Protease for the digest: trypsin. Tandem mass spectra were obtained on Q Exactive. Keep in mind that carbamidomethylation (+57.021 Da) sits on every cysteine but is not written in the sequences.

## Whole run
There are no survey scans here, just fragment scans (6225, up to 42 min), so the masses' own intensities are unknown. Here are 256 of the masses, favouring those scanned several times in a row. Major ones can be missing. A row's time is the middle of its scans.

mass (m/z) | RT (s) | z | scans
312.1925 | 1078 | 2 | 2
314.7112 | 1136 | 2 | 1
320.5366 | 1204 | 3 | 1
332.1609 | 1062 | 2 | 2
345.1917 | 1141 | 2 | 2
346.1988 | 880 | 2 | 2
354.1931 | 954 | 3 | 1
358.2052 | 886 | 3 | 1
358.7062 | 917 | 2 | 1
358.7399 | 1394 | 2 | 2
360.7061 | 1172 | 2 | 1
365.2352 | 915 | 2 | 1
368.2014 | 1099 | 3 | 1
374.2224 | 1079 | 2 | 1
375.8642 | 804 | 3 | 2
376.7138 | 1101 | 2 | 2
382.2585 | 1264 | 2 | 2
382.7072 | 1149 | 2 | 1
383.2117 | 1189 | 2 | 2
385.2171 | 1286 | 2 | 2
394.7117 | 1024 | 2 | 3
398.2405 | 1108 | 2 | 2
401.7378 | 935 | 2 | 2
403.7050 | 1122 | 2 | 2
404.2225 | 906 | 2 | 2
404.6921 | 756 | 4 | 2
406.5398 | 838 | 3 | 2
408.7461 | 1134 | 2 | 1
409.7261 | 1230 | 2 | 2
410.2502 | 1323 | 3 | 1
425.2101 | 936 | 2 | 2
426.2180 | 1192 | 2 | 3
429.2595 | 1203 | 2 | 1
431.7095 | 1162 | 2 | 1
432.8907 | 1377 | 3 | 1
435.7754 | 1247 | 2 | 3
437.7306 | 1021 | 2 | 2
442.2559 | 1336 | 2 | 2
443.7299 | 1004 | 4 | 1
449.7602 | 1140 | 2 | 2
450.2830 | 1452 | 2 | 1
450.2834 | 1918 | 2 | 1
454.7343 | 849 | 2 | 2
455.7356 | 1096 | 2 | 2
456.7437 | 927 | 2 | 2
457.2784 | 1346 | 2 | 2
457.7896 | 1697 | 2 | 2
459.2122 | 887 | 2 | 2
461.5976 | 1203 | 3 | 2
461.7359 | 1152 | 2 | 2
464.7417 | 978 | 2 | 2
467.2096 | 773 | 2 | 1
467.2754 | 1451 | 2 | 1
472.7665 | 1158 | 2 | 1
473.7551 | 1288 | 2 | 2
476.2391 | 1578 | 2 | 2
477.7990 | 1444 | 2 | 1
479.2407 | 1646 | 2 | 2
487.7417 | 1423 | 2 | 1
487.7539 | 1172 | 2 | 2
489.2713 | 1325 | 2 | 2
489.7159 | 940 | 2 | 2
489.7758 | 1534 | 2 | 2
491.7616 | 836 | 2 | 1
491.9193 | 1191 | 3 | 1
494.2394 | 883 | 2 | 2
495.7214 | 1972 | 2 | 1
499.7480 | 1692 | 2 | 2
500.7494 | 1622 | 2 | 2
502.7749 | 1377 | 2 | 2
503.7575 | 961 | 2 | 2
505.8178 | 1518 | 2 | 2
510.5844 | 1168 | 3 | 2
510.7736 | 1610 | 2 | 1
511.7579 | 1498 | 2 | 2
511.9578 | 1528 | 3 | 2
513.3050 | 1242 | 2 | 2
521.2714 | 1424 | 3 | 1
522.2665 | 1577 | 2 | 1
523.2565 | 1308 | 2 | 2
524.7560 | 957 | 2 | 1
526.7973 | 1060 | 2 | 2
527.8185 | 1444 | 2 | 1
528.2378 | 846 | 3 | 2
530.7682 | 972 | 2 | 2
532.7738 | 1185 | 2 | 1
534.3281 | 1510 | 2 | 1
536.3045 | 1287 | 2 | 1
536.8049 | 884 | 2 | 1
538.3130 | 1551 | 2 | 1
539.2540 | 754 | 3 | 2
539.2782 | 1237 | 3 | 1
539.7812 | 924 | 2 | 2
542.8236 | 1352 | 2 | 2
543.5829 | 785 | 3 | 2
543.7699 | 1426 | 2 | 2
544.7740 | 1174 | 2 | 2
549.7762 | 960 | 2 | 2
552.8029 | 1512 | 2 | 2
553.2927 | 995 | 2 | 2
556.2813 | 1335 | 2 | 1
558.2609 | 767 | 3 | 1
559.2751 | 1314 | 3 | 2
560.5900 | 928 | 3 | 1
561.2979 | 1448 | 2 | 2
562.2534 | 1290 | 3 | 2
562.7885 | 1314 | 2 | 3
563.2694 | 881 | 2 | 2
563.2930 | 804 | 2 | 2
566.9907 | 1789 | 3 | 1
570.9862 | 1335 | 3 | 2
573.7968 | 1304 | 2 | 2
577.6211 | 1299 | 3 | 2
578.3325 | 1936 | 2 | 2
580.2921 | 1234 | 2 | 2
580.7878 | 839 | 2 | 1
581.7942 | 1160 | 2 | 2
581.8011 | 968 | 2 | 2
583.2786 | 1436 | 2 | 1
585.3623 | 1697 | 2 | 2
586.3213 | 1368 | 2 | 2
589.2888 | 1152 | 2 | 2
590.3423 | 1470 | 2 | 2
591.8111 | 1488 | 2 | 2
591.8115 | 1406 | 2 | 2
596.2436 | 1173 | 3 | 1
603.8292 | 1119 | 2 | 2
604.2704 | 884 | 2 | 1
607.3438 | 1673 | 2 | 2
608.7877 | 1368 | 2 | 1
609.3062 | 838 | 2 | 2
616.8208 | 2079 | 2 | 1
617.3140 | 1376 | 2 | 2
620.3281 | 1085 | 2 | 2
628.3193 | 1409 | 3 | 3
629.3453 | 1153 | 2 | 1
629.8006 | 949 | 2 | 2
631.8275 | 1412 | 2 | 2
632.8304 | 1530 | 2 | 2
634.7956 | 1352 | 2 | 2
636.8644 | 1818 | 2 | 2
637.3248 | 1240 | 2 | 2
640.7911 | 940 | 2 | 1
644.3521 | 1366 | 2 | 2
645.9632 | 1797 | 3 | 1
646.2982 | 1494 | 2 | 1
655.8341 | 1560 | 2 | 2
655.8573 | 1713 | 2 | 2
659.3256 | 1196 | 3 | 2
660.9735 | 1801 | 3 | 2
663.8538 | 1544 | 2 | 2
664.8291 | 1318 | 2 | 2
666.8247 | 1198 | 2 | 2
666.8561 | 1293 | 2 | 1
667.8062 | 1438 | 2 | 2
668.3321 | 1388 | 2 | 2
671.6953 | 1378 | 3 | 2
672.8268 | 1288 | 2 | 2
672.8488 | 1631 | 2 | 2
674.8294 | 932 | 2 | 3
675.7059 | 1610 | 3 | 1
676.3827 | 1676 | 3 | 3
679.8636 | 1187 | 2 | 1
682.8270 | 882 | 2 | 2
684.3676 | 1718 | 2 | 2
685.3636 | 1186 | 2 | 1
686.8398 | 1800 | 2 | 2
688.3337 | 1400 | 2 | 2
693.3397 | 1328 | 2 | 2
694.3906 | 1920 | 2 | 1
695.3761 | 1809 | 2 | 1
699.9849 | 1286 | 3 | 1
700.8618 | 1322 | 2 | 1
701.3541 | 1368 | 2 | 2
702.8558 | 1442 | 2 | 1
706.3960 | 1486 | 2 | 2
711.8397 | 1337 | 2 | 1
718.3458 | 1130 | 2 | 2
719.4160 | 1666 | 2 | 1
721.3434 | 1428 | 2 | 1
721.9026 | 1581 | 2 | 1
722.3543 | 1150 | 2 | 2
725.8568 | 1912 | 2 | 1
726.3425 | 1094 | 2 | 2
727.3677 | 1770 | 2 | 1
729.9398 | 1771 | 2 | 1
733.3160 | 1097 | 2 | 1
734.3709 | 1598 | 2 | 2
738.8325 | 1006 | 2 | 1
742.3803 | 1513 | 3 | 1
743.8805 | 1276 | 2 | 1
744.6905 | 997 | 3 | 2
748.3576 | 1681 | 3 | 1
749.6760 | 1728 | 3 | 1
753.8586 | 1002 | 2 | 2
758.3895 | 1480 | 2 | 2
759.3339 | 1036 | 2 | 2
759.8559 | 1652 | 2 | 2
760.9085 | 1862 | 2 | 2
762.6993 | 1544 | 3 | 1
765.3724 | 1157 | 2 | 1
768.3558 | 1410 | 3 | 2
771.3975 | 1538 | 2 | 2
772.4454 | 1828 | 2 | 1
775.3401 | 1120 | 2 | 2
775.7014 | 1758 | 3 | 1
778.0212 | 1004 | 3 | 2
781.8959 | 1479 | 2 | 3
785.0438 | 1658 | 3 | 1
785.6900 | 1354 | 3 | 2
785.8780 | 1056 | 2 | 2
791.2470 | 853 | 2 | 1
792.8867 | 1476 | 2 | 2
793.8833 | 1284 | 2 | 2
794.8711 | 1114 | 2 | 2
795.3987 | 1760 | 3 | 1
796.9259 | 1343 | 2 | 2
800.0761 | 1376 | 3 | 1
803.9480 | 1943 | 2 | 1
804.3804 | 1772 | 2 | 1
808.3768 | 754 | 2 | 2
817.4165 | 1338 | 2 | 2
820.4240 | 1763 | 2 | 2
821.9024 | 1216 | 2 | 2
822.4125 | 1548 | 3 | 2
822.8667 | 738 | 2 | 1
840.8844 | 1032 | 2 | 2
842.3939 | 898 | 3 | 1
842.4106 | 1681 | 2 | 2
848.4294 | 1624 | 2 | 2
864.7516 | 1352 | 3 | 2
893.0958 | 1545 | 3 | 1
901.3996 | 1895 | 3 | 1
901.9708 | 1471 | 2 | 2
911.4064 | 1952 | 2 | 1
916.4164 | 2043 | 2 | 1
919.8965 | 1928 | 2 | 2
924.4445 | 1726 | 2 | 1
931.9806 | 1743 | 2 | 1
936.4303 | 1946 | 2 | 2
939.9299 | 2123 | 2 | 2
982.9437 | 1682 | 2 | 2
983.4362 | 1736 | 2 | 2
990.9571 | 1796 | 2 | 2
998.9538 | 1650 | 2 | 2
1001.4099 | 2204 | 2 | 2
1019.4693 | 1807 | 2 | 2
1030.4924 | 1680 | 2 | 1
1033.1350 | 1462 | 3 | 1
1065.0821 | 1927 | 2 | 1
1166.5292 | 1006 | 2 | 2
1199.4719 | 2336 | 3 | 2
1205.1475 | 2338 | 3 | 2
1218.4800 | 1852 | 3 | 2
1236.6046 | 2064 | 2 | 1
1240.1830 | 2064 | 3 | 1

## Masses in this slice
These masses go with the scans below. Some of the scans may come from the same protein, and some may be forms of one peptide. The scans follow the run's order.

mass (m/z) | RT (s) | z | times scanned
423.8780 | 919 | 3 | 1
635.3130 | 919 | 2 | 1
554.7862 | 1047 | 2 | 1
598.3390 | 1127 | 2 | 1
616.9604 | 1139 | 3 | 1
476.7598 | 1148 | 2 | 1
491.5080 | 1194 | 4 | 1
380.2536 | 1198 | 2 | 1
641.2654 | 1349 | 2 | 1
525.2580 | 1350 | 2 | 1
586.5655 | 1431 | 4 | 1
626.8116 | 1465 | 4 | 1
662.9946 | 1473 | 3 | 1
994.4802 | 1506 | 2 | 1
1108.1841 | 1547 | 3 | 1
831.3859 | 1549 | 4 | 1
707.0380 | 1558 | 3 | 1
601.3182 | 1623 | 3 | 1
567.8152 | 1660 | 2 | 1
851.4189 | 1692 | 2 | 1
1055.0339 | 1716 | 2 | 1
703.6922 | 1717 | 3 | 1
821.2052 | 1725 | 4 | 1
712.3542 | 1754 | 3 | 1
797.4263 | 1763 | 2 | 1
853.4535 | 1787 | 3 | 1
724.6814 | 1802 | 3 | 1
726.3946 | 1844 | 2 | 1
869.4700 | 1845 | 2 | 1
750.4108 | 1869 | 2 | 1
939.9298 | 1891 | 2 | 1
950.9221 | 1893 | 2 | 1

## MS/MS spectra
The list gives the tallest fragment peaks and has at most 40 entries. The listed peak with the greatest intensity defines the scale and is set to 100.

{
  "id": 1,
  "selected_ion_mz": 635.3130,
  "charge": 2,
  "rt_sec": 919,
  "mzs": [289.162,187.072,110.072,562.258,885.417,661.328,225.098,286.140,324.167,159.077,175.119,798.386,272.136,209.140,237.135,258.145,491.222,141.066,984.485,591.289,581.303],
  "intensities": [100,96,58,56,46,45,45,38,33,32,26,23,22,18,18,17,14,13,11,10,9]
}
Sequence: GEVVSHVASDNR, probability 99%
Interpreted peaks: 289.162: y2 | 187.072: b2 | 110.072: imm H | 562.258: y5 | 885.417: y8 | 661.328: y6 | 225.098: internal-SH | 286.140: b3 | 324.167: internal-VSH | 159.077: a2 | 175.119: y1 | 798.386: y7 | 272.136: y2-NH3 | 209.140: internal-HV-CO | 237.135: internal-HV | 258.145: a3 | 491.222: y4 | 984.485: y9 | 591.289: b6-H2O

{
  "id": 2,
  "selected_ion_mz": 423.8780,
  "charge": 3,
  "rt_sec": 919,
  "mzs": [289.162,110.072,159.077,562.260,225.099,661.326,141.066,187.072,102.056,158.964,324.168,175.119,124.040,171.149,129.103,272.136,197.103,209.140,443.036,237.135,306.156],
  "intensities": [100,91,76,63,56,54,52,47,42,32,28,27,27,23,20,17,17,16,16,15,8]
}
The same neutral mass as scan 1, in a different charge state and at about the same time. Recurring here: that scan's b2, y1, y2, y5 and y6.
Sequence: GEVVSHVASDNR, probability 90%
Interpreted peaks: 289.162: y2 | 110.072: imm H | 159.077: a2 | 562.260: y5 | 225.099: internal-SH | 661.326: y6 | 187.072: b2 | 102.056: imm E | 324.168: internal-VSH | 175.119: y1 | 272.136: y2-NH3 | 197.103: internal-SH-CO | 209.140: internal-HV-CO | 237.135: internal-HV | 306.156: internal-VSH-H2O

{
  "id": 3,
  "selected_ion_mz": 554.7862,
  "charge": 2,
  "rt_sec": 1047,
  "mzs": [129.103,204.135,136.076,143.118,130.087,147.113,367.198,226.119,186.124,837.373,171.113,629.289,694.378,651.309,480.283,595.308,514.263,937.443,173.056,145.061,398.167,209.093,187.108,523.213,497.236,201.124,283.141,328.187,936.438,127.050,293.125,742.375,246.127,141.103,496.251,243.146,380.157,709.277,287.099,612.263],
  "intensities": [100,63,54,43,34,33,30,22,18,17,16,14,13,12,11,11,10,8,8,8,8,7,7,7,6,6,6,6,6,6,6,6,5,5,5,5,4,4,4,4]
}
Sequence: DGNKVDIYGK, probability 99%
Interpreted peaks: 129.103: y1-H2O | 204.135: y2 | 136.076: imm Y | 130.087: y1-NH3 | 147.113: y1 | 367.198: y3 | 186.124: y2-H2O | 629.289: b6 | 694.378: y6 | 480.283: y4 | 595.308: y5 | 514.263: b5 | 173.056: b2 | 145.061: a2 | 398.167: b4-NH3 | 187.108: y2-NH3 | 497.236: b5-NH3 | 328.187: internal-VDI | 742.375: b7 | 496.251: b5-H2O | 243.146: internal-NK | 287.099: b3 | 612.263: b6-NH3

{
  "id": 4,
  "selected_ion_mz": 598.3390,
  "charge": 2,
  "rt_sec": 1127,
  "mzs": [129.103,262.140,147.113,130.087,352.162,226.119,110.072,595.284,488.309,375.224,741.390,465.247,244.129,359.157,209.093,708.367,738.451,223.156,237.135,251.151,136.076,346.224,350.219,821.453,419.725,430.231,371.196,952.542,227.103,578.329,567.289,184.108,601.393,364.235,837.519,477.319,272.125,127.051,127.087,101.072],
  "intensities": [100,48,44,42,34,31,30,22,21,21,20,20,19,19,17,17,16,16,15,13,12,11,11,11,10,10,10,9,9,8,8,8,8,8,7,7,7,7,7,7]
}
Sequence: DKDVHIILDK, probability 99%
Interpreted peaks: 129.103: y1-H2O | 262.140: y2 | 147.113: y1 | 130.087: y1-NH3 | 352.162: internal-DVH | 226.119: b2-H2O | 110.072: imm H | 595.284: b5 | 488.309: y4 | 375.224: y3 | 465.247: internal-DVHI | 244.129: b2 | 359.157: b3 | 708.367: b6 | 738.451: y6 | 223.156: internal-HI-CO | 237.135: internal-VH | 251.151: internal-HI | 350.219: internal-VHI | 821.453: b7 | 952.542: y8 | 227.103: b2-NH3 | 567.289: a5 | 601.393: y5 | 364.235: internal-HII | 837.519: y7 | 477.319: internal-HIIL

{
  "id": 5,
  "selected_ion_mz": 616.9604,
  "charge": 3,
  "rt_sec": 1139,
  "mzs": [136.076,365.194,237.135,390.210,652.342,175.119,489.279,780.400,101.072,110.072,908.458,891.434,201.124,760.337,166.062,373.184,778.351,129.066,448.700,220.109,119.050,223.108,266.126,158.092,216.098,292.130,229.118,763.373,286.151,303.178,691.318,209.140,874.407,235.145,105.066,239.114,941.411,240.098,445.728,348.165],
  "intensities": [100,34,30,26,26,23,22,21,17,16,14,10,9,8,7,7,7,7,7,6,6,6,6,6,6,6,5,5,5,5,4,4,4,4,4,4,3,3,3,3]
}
Sequence: VHQPDNSYQQYVSQR, probability 99%
Interpreted peaks: 136.076: imm Y | 365.194: b3 | 237.135: b2 | 390.210: y3 | 652.342: y5 | 175.119: y1 | 489.279: y4 | 780.400: y6 | 101.072: imm Q | 110.072: imm H | 908.458: y7 | 891.434: y7-NH3 | 760.337: b7-H2O | 373.184: y3-NH3 | 778.351: b7 | 266.126: internal-HQ | 158.092: y1-NH3 | 216.098: internal-SQ | 292.130: internal-YQ | 763.373: y6-NH3 | 286.151: y2-NH3 | 303.178: y2 | 691.318: b6 | 209.140: a2 | 941.411: b8 | 445.728: y7-H2O++ | 348.165: b3-NH3

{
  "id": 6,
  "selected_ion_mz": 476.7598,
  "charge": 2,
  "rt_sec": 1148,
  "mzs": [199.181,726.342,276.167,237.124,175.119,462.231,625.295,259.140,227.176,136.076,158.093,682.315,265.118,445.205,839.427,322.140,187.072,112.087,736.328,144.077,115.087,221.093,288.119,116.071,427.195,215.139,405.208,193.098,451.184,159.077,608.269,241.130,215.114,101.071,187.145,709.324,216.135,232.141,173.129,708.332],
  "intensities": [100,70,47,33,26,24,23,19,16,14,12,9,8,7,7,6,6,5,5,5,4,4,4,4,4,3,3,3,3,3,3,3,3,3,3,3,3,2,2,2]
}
Sequence: LITYGETR, probability 99%
Interpreted peaks: 199.181: a2 | 726.342: y6 | 276.167: y2 | 237.124: internal-TY-CO | 175.119: y1 | 462.231: y4 | 625.295: y5 | 259.140: y2-NH3 | 227.176: b2 | 136.076: imm Y | 158.093: y1-NH3 | 265.118: internal-TY | 445.205: y4-NH3 | 839.427: y7 | 322.140: internal-TYG | 187.072: internal-GE | 112.087: imm R-NH3 | 221.093: internal-YG | 288.119: internal-GET | 215.139: internal-IT | 405.208: y3 | 193.098: internal-YG-CO | 451.184: internal-TYGE | 159.077: internal-GE-CO | 608.269: y5-NH3 | 187.145: internal-IT-CO | 708.332: y6-H2O

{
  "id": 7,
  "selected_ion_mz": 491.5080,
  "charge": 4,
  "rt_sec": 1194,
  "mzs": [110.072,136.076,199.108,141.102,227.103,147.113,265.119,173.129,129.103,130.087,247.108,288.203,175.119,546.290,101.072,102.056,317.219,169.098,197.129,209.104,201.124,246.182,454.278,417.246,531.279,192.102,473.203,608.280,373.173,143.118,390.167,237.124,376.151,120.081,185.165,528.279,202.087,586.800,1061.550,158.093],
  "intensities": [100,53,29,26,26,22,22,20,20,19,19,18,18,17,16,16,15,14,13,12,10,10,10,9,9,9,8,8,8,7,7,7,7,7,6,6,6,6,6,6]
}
Sequence: APEYTVLQHNDQLHAVK, probability 90%
Interpreted peaks: 110.072: imm H | 136.076: imm Y | 199.108: internal-PE-CO | 141.102: a2 | 227.103: internal-PE | 147.113: y1 | 265.119: internal-YT | 173.129: internal-TV-CO | 129.103: y1-H2O | 130.087: y1-NH3 | 247.108: internal-YT-H2O | 101.072: imm Q | 102.056: imm E | 317.219: y3 | 169.098: b2 | 209.104: internal-HA | 201.124: internal-TV | 246.182: y2 | 454.278: y4 | 531.279: y9++ | 390.167: internal-PEY | 237.124: internal-YT-CO | 586.800: y10-NH3++ | 1061.550: y9

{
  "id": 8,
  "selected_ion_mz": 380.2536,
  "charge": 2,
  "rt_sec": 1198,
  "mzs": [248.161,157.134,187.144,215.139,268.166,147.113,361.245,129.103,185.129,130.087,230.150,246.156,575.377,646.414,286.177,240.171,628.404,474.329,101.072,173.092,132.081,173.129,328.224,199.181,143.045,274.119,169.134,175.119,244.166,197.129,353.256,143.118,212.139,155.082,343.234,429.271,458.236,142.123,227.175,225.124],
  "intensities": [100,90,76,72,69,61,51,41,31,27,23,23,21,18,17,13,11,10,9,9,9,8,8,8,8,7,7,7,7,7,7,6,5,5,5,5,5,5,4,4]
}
Sequence: LATIITK, probability 99%
Interpreted peaks: 248.161: y2 | 157.134: a2 | 187.144: internal-TI-CO | 215.139: internal-TI | 268.166: b3-H2O | 147.113: y1 | 361.245: y3 | 129.103: y1-H2O | 185.129: b2 | 130.087: y1-NH3 | 230.150: y2-H2O | 575.377: y5 | 646.414: y6 | 286.177: b3 | 628.404: y6-H2O | 474.329: y4 | 173.092: internal-AT | 328.224: internal-TII | 199.181: internal-II-CO | 197.129: internal-TI-H2O | 155.082: internal-AT-H2O | 343.234: y3-H2O | 429.271: internal-TIIT | 227.175: internal-II

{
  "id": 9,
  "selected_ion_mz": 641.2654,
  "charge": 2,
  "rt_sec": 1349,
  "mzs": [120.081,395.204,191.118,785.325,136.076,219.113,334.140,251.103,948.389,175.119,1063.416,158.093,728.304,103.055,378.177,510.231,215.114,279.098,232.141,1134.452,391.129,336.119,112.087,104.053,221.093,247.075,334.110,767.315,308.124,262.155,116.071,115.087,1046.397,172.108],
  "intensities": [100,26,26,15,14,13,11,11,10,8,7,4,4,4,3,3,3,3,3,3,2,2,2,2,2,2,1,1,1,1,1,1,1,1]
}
Sequence: FADYGSMDYGR, probability 99%
Interpreted peaks: 120.081: imm F | 395.204: y3 | 191.118: a2 | 785.325: y7 | 136.076: imm Y | 219.113: b2 | 334.140: b3 | 251.103: internal-DY-CO | 948.389: y8 | 175.119: y1 | 1063.416: y9 | 158.093: y1-NH3 | 728.304: y6 | 378.177: y3-NH3 | 510.231: y4 | 215.114: y2-NH3 | 279.098: internal-DY | 232.141: y2 | 1134.452: y10 | 391.129: internal-GSMD | 336.119: internal-DYG | 112.087: imm R-NH3 | 104.053: imm M | 221.093: internal-YG | 247.075: internal-MD | 334.110: internal-SMD | 767.315: y7-H2O | 308.124: internal-YGS | 1046.397: y9-NH3

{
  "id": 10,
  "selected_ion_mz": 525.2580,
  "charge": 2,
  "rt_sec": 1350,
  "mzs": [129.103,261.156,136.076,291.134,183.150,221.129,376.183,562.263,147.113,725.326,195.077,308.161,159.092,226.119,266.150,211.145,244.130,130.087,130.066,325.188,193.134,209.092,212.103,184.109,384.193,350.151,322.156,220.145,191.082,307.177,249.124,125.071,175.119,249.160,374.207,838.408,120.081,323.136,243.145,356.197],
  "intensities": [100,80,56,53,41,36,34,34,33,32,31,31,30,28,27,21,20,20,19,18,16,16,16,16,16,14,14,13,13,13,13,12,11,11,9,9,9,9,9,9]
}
Sequence: NPLYWDNK, probability 99%
Interpreted peaks: 129.103: y1-H2O | 261.156: y2 | 136.076: imm Y | 183.150: internal-PL-CO | 376.183: y3 | 562.263: y4 | 147.113: y1 | 725.326: y5 | 195.077: b2-NH3 | 308.161: b3-NH3 | 159.092: imm W | 211.145: internal-PL | 244.130: y2-NH3 | 130.087: y1-NH3 | 325.188: b3 | 212.103: b2 | 184.109: a2 | 350.151: internal-YW | 322.156: internal-YW-CO | 307.177: b3-H2O | 374.207: internal-PLY | 838.408: y6 | 243.145: y2-H2O

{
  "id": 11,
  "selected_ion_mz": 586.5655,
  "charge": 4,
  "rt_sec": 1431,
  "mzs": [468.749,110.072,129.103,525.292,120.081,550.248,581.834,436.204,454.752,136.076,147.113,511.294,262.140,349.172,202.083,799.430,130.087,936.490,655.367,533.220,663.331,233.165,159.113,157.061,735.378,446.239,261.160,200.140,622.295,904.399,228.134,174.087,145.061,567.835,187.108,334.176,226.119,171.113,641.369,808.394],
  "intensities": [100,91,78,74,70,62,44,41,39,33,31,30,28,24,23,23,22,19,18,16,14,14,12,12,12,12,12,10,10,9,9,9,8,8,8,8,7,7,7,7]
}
Sequence: KSVLAADNHLIFIGSNINSSDK, probability 99%
Interpreted peaks: 468.749: b9++ | 110.072: imm H | 129.103: y1-H2O | 525.292: b10++ | 120.081: imm F | 550.248: y5 | 581.834: b11++ | 436.204: y4 | 147.113: y1 | 262.140: y2 | 349.172: y3 | 202.083: internal-SN | 799.430: b8 | 130.087: y1-NH3 | 936.490: b9 | 655.367: b12++ | 533.220: y5-NH3 | 663.331: y6 | 233.165: internal-IF-CO | 159.113: internal-SV-CO | 261.160: internal-IF | 200.140: internal-NI-CO | 904.399: y9-NH3 | 228.134: internal-NI | 174.087: internal-SN-CO | 145.061: internal-GS | 187.108: internal-SV | 171.113: internal-IG

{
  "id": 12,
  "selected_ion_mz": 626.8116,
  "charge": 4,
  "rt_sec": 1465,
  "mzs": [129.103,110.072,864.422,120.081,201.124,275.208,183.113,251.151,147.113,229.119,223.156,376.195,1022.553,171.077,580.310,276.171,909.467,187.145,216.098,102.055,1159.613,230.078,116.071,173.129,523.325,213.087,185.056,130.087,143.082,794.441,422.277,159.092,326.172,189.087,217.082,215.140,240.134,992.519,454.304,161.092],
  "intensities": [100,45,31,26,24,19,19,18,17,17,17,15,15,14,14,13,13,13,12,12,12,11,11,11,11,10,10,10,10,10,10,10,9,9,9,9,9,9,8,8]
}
Sequence: LDDNTNTDETILHIDGDVTFKK, probability 90%
Interpreted peaks: 129.103: y1-H2O | 110.072: imm H | 120.081: imm F | 201.124: a2 | 275.208: y2 | 147.113: y1 | 229.119: b2 | 1022.553: y9 | 580.310: y10++ | 909.467: y8 | 102.055: imm E | 1159.613: y10 | 523.325: y4 | 130.087: y1-NH3 | 794.441: y7 | 422.277: y3

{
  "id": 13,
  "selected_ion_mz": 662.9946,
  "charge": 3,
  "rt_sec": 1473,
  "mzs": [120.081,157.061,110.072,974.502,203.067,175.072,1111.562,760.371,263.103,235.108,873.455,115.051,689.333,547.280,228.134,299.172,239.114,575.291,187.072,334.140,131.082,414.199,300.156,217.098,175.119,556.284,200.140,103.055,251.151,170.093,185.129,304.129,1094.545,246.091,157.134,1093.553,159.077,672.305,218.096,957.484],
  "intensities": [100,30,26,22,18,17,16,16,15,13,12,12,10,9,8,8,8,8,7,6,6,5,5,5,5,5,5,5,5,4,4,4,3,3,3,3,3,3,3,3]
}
Sequence: SDFDALNIHTLANGGTQGR, probability 90%
Interpreted peaks: 120.081: imm F | 110.072: imm H | 974.502: y10 | 203.067: b2 | 175.072: a2 | 1111.562: y11 | 760.371: y8 | 263.103: internal-DF | 235.108: internal-DF-CO | 873.455: y9 | 115.051: internal-GG | 689.333: y7 | 547.280: y11-H2O++ | 228.134: internal-LN | 299.172: internal-ALN | 239.114: internal-HT | 575.291: y6 | 187.072: internal-DA | 334.140: internal-FDA | 131.082: internal-GT-CO | 414.199: internal-DALN | 300.156: internal-DAL | 175.119: y1 | 556.284: y11++ | 200.140: internal-LN-CO | 251.151: internal-IH | 185.129: internal-AL | 1094.545: y11-NH3 | 157.134: internal-AL-CO | 1093.553: y11-H2O | 159.077: internal-GT | 672.305: y7-NH3 | 957.484: y10-NH3

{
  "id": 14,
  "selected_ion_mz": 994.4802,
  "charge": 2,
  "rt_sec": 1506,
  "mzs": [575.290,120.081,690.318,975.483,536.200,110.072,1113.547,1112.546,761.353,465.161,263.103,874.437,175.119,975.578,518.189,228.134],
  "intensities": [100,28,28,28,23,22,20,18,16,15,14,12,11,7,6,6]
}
Against scan 13, this peptide measures about 0.98 Da heavier. Recurring here: scan 13's y1 and y6. Moved by the same mass: that scan's y7 to 690.318, y8 to 761.353, y9 to 874.437, y10 to 975.483, y11 to 1112.546.
Sequence: SDFDALNIHTLAN[Deamidated]GGTQGR, probability 99%
Interpreted peaks: 575.290: y6 | 120.081: imm F | 690.318: y7 | 975.483: y10 | 536.200: b5 | 110.072: imm H | 1113.547: y11 M+1 | 1112.546: y11 | 761.353: y8 | 465.161: b4 | 263.103: internal-DF | 874.437: y9 | 175.119: y1 | 518.189: b5-H2O | 228.134: internal-LN

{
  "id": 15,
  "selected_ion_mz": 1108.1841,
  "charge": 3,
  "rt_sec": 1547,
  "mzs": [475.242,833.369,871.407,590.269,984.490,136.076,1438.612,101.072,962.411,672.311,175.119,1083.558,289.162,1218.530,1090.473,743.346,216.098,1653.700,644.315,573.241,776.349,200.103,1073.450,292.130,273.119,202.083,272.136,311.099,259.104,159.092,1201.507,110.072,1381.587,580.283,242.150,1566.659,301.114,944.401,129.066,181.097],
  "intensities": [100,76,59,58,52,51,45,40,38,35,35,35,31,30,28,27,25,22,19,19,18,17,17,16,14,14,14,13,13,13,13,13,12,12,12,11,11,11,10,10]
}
Sequence: YQSHGVAQIVSNGSQLSQGYQQEGWDWNR, probability 99%
Interpreted peaks: 475.242: y3 | 833.369: y6 | 871.407: b8 | 590.269: y4 | 984.490: b9 | 136.076: imm Y | 1438.612: y11 | 101.072: imm Q | 962.411: y7 | 672.311: b6 | 175.119: y1 | 1083.558: b10 | 289.162: y2 | 1218.530: y9 | 1090.473: y8 | 743.346: b7 | 216.098: internal-QS | 1653.700: y13 | 644.315: a6 | 573.241: b5 | 776.349: y5 | 200.103: internal-AQ | 1073.450: y8-NH3 | 292.130: b2 | 273.119: internal-GSQ | 202.083: internal-SN | 272.136: y2-NH3 | 259.104: internal-SNG | 159.092: imm W | 1201.507: y9-NH3 | 110.072: imm H | 1381.587: y10 | 242.150: internal-QI | 944.401: y7-H2O

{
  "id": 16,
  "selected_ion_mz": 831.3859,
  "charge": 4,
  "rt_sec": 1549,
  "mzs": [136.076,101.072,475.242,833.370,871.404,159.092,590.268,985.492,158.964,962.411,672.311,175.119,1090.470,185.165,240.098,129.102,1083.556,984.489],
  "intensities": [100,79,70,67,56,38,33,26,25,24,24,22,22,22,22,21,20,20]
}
The same neutral mass as scan 15, in a different charge state and at about the same time. Shared peaks include that scan's b9, b10, y1, y3, y4, y6, y7 and y8.
Sequence: YQSHGVAQIVSNGSQLSQGYQQEGWDWNR, probability 90%
Interpreted peaks: 136.076: imm Y | 101.072: imm Q | 475.242: y3 | 833.370: y6 | 871.404: b8 | 159.092: imm W | 590.268: y4 | 962.411: y7 | 672.311: b6 | 175.119: y1 | 1090.470: y8 | 1083.556: b10 | 984.489: b9

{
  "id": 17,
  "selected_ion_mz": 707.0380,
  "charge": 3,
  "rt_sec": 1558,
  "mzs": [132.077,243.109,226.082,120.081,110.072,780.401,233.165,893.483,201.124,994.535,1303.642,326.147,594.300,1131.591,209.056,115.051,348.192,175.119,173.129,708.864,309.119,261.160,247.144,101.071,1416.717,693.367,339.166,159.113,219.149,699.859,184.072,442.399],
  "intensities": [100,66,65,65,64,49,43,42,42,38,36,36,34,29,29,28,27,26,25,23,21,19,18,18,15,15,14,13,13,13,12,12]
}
Sequence: NQTVFILGDHTLSVGAQYR, probability 99%
Interpreted peaks: 243.109: b2 | 226.082: b2-NH3 | 120.081: imm F | 110.072: imm H | 780.401: y7 | 233.165: internal-FI-CO | 893.483: y8 | 201.124: internal-TV | 994.535: y9 | 1303.642: y12 | 326.147: b3-H2O | 594.300: y5 | 1131.591: y10 | 348.192: internal-TVF | 175.119: y1 | 173.129: internal-TV-CO | 708.864: y13++ | 261.160: internal-FI | 247.144: internal-VF | 101.071: imm Q | 1416.717: y13 | 693.367: y6 | 219.149: internal-VF-CO | 699.859: y13-H2O++

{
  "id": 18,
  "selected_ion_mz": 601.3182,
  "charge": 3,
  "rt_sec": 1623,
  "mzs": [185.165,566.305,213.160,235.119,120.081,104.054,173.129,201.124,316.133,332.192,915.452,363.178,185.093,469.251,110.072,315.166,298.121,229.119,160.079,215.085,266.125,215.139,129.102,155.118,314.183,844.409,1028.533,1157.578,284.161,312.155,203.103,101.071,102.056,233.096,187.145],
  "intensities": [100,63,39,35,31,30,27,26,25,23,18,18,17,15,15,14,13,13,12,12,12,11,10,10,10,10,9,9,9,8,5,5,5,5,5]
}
Sequence: LVMTTVELAMFPHQGK, probability 99%
Interpreted peaks: 185.165: a2 | 566.305: y5 | 213.160: b2 | 235.119: internal-PH | 120.081: imm F | 104.054: imm M | 173.129: internal-TV-CO | 201.124: internal-TV | 332.192: y3 | 915.452: y8 | 363.178: internal-PHQ | 185.093: internal-TT-H2O | 469.251: y4 | 110.072: imm H | 315.166: y3-NH3 | 229.119: internal-VE | 215.085: internal-MT-H2O | 266.125: internal-HQ | 129.102: y1-H2O | 314.183: y3-H2O | 844.409: y7 | 1028.533: y9 | 1157.578: y10 | 203.103: internal-TT | 101.071: imm Q | 102.056: imm E | 233.096: internal-MT

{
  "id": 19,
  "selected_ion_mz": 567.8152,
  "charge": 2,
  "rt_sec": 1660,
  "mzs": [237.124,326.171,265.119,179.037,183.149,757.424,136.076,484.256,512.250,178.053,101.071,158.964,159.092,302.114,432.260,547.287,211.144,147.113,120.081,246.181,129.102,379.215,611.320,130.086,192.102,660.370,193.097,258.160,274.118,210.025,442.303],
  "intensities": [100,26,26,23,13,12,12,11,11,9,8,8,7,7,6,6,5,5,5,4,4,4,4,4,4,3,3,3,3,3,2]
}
Sequence: TYIPIDWVK, probability 99%
Interpreted peaks: 237.124: a2 | 326.171: internal-PID | 265.119: b2 | 183.149: internal-IP-CO | 757.424: y6 | 136.076: imm Y | 512.250: internal-PIDW | 159.092: imm W | 302.114: internal-DW | 432.260: y3 | 547.287: y4 | 211.144: internal-IP | 147.113: y1 | 246.181: y2 | 129.102: y1-H2O | 379.215: y6++ | 611.320: internal-PIDWV | 130.086: y1-NH3 | 660.370: y5 | 274.118: internal-DW-CO

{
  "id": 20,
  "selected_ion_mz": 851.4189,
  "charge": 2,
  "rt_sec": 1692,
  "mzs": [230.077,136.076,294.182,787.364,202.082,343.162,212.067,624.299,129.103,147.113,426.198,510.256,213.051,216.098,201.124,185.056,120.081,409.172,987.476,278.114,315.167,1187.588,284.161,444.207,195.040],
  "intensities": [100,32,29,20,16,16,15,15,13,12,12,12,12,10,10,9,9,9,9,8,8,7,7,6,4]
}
Sequence: DNLTASLTVYNTDFK, probability 99%
Interpreted peaks: 230.077: b2 | 136.076: imm Y | 294.182: y2 | 787.364: y6 | 202.082: a2 | 343.162: b3 | 212.067: b2-H2O | 624.299: y5 | 129.103: y1-H2O | 147.113: y1 | 426.198: b4-H2O | 510.256: y4 | 213.051: b2-NH3 | 216.098: internal-NT | 201.124: internal-SL | 120.081: imm F | 987.476: y8 | 278.114: internal-YN | 315.167: a3 | 1187.588: y10 | 444.207: b4

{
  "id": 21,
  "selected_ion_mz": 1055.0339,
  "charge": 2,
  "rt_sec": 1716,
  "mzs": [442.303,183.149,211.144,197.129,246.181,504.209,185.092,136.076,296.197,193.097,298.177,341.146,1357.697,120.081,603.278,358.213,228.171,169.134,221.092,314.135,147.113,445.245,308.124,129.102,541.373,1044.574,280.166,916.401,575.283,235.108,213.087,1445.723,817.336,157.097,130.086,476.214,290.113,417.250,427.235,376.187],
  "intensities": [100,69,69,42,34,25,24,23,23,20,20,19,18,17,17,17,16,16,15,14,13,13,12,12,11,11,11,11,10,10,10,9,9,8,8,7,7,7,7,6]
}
Sequence: GYSPLFSPDTPENYVPVVK, probability 90%
Interpreted peaks: 442.303: y4 | 246.181: y2 | 504.209: internal-PENY | 136.076: imm Y | 296.197: internal-VPV | 193.097: a2 | 298.177: internal-SPL | 341.146: internal-PEN | 1357.697: y12 | 120.081: imm F | 603.278: internal-PENYV | 358.213: internal-PLF | 228.171: y2-H2O | 221.092: b2 | 314.135: internal-PDT | 147.113: y1 | 445.245: internal-SPLF | 308.124: b3 | 129.102: y1-H2O | 541.373: y5 | 1044.574: y9 | 280.166: internal-SPL-H2O | 130.086: y1-NH3 | 290.113: b3-H2O

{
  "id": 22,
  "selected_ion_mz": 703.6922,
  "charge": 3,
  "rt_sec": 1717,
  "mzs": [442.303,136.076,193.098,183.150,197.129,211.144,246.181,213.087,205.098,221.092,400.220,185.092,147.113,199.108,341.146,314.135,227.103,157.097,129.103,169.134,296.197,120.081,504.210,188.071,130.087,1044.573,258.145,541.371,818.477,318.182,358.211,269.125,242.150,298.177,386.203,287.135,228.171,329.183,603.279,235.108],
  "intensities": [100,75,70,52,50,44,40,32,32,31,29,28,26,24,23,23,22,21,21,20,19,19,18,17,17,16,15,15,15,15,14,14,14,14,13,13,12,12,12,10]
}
The same neutral mass as scan 21, at another charge and at about the same time. Recurring here: that scan's b2, y1, y2, y4, y5 and y9.
Sequence: GYSPLFSPDTPENYVPVVK, probability 90%
Interpreted peaks: 442.303: y4 | 136.076: imm Y | 193.098: a2 | 183.150: internal-PL-CO | 197.129: internal-VP | 211.144: internal-PL | 246.181: y2 | 213.087: internal-PD | 221.092: b2 | 185.092: internal-SP | 147.113: y1 | 199.108: internal-TP | 341.146: internal-PEN | 314.135: internal-PDT | 227.103: internal-PE | 157.097: internal-SP-CO | 129.103: y1-H2O | 169.134: internal-VP-CO | 296.197: internal-VPV | 120.081: imm F | 504.210: internal-PENY | 130.087: y1-NH3 | 1044.573: y9 | 541.371: y5 | 818.477: y7 | 358.211: internal-PLF | 298.177: internal-SPL | 228.171: y2-H2O | 603.279: internal-PENYV | 235.108: internal-FS

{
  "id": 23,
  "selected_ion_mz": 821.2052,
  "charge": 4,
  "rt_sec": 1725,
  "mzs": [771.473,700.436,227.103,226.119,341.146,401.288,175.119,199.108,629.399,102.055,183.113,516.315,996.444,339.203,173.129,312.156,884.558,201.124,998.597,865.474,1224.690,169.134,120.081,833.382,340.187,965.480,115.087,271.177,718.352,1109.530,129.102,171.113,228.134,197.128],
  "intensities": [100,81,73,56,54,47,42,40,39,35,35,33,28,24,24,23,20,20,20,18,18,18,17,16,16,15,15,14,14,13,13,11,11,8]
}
Sequence: LSEPEIQFHNVKPQLPVTPENLAAIDLIR, probability 90%
Interpreted peaks: 771.473: y7 | 700.436: y6 | 227.103: internal-EP | 226.119: internal-PQ | 341.146: internal-PEN | 401.288: y3 | 175.119: y1 | 199.108: internal-TP | 629.399: y5 | 102.055: imm E | 183.113: b2-H2O | 516.315: y4 | 339.203: internal-PQL | 173.129: a2 | 312.156: b3-H2O | 884.558: y8 | 201.124: b2 | 998.597: y9 | 1224.690: y11 | 169.134: internal-PV-CO | 120.081: imm F | 340.187: internal-PEI | 271.177: y2-NH3 | 171.113: internal-TP-CO | 228.134: internal-NL | 197.128: internal-PV

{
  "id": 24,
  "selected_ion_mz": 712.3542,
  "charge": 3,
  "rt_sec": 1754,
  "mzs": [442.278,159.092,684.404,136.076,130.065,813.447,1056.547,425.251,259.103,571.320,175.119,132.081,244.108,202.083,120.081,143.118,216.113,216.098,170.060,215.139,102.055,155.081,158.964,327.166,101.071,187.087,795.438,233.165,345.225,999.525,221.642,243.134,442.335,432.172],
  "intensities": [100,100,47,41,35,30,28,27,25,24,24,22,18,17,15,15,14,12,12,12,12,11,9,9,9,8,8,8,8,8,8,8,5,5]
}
Sequence: SNGITNTDYLGWEIEPGIR, probability 99%
Interpreted peaks: 442.278: y4 | 159.092: imm W | 684.404: y6 | 136.076: imm Y | 813.447: y7 | 1056.547: y9 | 425.251: y4-NH3 | 259.103: b3 | 571.320: y5 | 175.119: y1 | 244.108: internal-GW | 202.083: b2 | 216.113: internal-GW-CO | 216.098: internal-TN | 215.139: internal-IT | 102.055: imm E | 155.081: internal-PG | 795.438: y7-H2O | 345.225: y3 | 999.525: y8 | 221.642: y4++ | 243.134: internal-EI | 432.172: internal-TNTD

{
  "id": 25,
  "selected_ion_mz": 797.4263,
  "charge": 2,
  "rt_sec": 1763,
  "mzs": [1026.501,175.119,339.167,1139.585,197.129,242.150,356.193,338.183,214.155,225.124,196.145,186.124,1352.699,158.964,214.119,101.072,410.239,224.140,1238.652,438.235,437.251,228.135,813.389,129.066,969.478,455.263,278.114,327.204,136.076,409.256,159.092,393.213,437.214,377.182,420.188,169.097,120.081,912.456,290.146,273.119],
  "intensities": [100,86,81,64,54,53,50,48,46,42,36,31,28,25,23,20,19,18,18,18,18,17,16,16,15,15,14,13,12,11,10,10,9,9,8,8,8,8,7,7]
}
Sequence: QLNVIGGVYNVFDR, probability 99%
Interpreted peaks: 1026.501: y9 | 175.119: y1 | 339.167: b3-NH3 | 1139.585: y10 | 242.150: b2 | 356.193: b3 | 338.183: b3-H2O | 214.155: a2 | 225.124: b2-NH3 | 186.124: internal-NV-CO | 1352.699: y12 | 214.119: internal-NV | 101.072: a1 | 224.140: b2-H2O | 1238.652: y11 | 438.235: b4-NH3 | 437.251: b4-H2O | 228.135: internal-LN | 813.389: y6 | 969.478: y8 | 455.263: b4 | 278.114: internal-YN | 327.204: internal-LNV | 136.076: imm Y | 437.214: y3 | 377.182: internal-VYN | 420.188: y3-NH3 | 120.081: imm F | 912.456: y7 | 290.146: y2 | 273.119: y2-NH3

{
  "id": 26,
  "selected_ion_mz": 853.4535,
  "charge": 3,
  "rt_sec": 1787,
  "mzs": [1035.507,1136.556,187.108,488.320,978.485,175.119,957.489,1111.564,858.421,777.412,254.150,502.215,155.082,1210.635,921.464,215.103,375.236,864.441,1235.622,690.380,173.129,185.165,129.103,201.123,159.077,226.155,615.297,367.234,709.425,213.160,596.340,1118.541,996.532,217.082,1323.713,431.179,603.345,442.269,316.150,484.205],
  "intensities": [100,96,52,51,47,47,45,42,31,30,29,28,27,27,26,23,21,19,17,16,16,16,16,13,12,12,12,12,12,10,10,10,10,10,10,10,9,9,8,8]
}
Sequence: DVTDALKDVPGVLVTGGGSSSDISIR, probability 99%
Interpreted peaks: 1035.507: y11 | 1136.556: y12 | 187.108: a2 | 488.320: y4 | 978.485: y10 | 175.119: y1 | 957.489: b9 | 1111.564: b11 | 858.421: b8 | 777.412: y7 | 254.150: internal-VPG | 502.215: b5 | 155.082: internal-PG | 1210.635: b12 | 921.464: y9 | 215.103: b2 | 375.236: y3 | 864.441: y8 | 1235.622: y13 | 690.380: y6 | 173.129: internal-VT-CO | 185.165: internal-VL-CO | 201.123: internal-VT | 159.077: internal-TG | 615.297: b6 | 367.234: internal-PGVL | 213.160: internal-VL | 1118.541: y12-H2O | 217.082: internal-TD | 1323.713: b13 | 431.179: b4 | 603.345: y5 | 316.150: b3 | 484.205: b5-H2O

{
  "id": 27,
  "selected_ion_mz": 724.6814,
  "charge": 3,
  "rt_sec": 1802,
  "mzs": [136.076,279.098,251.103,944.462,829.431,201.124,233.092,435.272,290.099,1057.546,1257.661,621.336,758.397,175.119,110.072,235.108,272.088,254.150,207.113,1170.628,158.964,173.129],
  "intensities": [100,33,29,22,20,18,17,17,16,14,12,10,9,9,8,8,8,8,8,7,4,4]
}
Sequence: YDISSDYASLLDAHADFLR, probability 99%
Interpreted peaks: 136.076: imm Y | 279.098: b2 | 251.103: a2 | 944.462: y8 | 829.431: y7 | 201.124: internal-IS | 435.272: y3 | 290.099: internal-SSD | 1057.546: y9 | 1257.661: y11 | 621.336: y5 | 758.397: y6 | 175.119: y1 | 110.072: imm H | 235.108: internal-YA | 272.088: internal-SSD-H2O | 207.113: internal-YA-CO | 1170.628: y10 | 173.129: internal-IS-CO

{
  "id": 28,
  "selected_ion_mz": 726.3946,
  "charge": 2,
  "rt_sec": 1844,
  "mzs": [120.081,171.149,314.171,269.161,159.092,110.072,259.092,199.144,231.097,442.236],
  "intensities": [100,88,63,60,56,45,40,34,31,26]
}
Sequence: VVDAINEILSEHI, probability 90%
Interpreted peaks: 171.149: a2 | 314.171: b3 | 269.161: y2 | 110.072: imm H | 199.144: b2

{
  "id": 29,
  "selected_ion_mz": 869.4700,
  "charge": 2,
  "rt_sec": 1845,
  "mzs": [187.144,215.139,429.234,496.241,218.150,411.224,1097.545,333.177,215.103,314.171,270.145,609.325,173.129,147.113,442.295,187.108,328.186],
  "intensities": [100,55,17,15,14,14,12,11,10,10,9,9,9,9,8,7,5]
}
Sequence: TIVDVLNATTTLYDAK, probability 99%
Interpreted peaks: 187.144: a2 | 215.139: b2 | 429.234: b4 | 496.241: y4 | 218.150: y2 | 411.224: b4-H2O | 1097.545: y10 | 333.177: y3 | 215.103: internal-VD | 314.171: internal-VDV | 609.325: y5 | 147.113: y1 | 187.108: internal-VD-CO | 328.186: internal-IVD

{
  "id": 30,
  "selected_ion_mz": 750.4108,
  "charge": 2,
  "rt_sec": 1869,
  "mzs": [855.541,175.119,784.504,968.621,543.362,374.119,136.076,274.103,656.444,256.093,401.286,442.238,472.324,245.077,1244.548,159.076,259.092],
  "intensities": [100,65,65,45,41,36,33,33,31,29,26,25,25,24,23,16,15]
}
Sequence: ASDEELAQLAALIR, probability 99%
Interpreted peaks: 855.541: y8 | 175.119: y1 | 784.504: y7 | 968.621: y9 | 543.362: y5 | 374.119: internal-DEE | 274.103: b3 | 656.444: y6 | 256.093: b3-H2O | 401.286: y3 | 472.324: y4 | 245.077: internal-DE | 159.076: b2 | 259.092: internal-EE

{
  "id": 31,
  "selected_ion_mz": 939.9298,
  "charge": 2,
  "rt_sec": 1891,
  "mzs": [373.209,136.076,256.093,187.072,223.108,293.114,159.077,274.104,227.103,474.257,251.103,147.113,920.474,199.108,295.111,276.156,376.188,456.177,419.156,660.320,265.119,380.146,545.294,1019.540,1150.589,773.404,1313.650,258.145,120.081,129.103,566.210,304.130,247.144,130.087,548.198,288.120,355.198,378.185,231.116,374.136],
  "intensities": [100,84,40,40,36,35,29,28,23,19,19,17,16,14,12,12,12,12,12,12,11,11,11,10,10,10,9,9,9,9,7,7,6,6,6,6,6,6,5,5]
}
Sequence: DASYEYMVFLDATPEK, probability 99%
Interpreted peaks: 373.209: y3 | 136.076: imm Y | 256.093: b3-H2O | 187.072: b2 | 223.108: internal-SY-CO | 293.114: internal-YE | 159.077: a2 | 274.104: b3 | 227.103: internal-PE | 474.257: y4 | 251.103: internal-SY | 147.113: y1 | 920.474: y8 | 199.108: internal-TP | 295.111: internal-YM | 276.156: y2 | 376.188: internal-FLD | 456.177: internal-YEY | 419.156: b4-H2O | 660.320: y6 | 265.119: internal-YE-CO | 380.146: internal-SYE | 545.294: y5 | 1019.540: y9 | 1150.589: y10 | 773.404: y7 | 1313.650: y11 | 258.145: y2-H2O | 120.081: imm F | 129.103: y1-H2O | 566.210: b5 | 247.144: internal-VF | 130.087: y1-NH3 | 548.198: b5-H2O | 288.120: internal-DAT | 355.198: y3-H2O | 378.185: internal-MVF | 231.116: internal-MV

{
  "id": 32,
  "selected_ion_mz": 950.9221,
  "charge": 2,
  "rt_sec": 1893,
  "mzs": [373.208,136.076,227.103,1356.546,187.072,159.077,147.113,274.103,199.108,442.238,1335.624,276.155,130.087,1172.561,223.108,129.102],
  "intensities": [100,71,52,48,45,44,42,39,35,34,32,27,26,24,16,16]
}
Compared with scan 31, the neutral mass is about 21.98 Da heavier. Recurring here: scan 31's b2, b3, y1, y2 and y3. Moved by the same mass: scan 31's y10 to 1172.561, y11 to 1335.624.
Sequence: DASYEYMVFLDATPEK plus a sodium ion in place of a proton (+21.982 Da), site not determined, probability 90%
Interpreted peaks: 373.208: y3 | 136.076: imm Y | 227.103: internal-PE | 1356.546: b11 | 187.072: b2 | 159.077: a2 | 147.113: y1 | 274.103: b3 | 199.108: internal-TP | 1335.624: y11 | 276.155: y2 | 130.087: y1-NH3 | 1172.561: y10 | 129.102: y1-H2O

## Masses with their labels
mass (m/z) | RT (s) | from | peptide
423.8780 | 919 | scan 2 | GEVVSHVASDNR
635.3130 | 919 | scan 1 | GEVVSHVASDNR
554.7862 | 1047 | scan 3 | DGNKVDIYGK
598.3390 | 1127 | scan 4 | DKDVHIILDK
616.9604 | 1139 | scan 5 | VHQPDNSYQQYVSQR
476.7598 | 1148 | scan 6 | LITYGETR
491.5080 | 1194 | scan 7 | APEYTVLQHNDQLHAVK
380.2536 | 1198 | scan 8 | LATIITK
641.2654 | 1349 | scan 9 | FADYGSMDYGR
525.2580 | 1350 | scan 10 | NPLYWDNK
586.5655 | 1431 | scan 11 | KSVLAADNHLIFIGSNINSSDK
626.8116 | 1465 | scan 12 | LDDNTNTDETILHIDGDVTFKK
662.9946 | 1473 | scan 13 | SDFDALNIHTLANGGTQGR
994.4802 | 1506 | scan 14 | SDFDALNIHTLAN[Deamidated]GGTQGR
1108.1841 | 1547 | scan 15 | YQSHGVAQIVSNGSQLSQGYQQEGWDWNR
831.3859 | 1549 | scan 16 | YQSHGVAQIVSNGSQLSQGYQQEGWDWNR
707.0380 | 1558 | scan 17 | NQTVFILGDHTLSVGAQYR
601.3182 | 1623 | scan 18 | LVMTTVELAMFPHQGK
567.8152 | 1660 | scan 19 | TYIPIDWVK
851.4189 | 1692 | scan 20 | DNLTASLTVYNTDFK
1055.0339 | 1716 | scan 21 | GYSPLFSPDTPENYVPVVK
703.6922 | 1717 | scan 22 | GYSPLFSPDTPENYVPVVK
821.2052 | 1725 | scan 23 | LSEPEIQFHNVKPQLPVTPENLAAIDLIR
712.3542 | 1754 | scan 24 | SNGITNTDYLGWEIEPGIR
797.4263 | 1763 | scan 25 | QLNVIGGVYNVFDR
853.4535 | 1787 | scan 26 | DVTDALKDVPGVLVTGGGSSSDISIR
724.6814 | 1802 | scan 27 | YDISSDYASLLDAHADFLR
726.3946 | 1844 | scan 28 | VVDAINEILSEHI
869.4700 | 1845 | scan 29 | TIVDVLNATTTLYDAK
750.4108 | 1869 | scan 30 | ASDEELAQLAALIR
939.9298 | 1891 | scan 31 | DASYEYMVFLDATPEK
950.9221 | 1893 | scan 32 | DASYEYMVFLDATPEK + a sodium ion in place of a proton (+21.982 Da) (site open)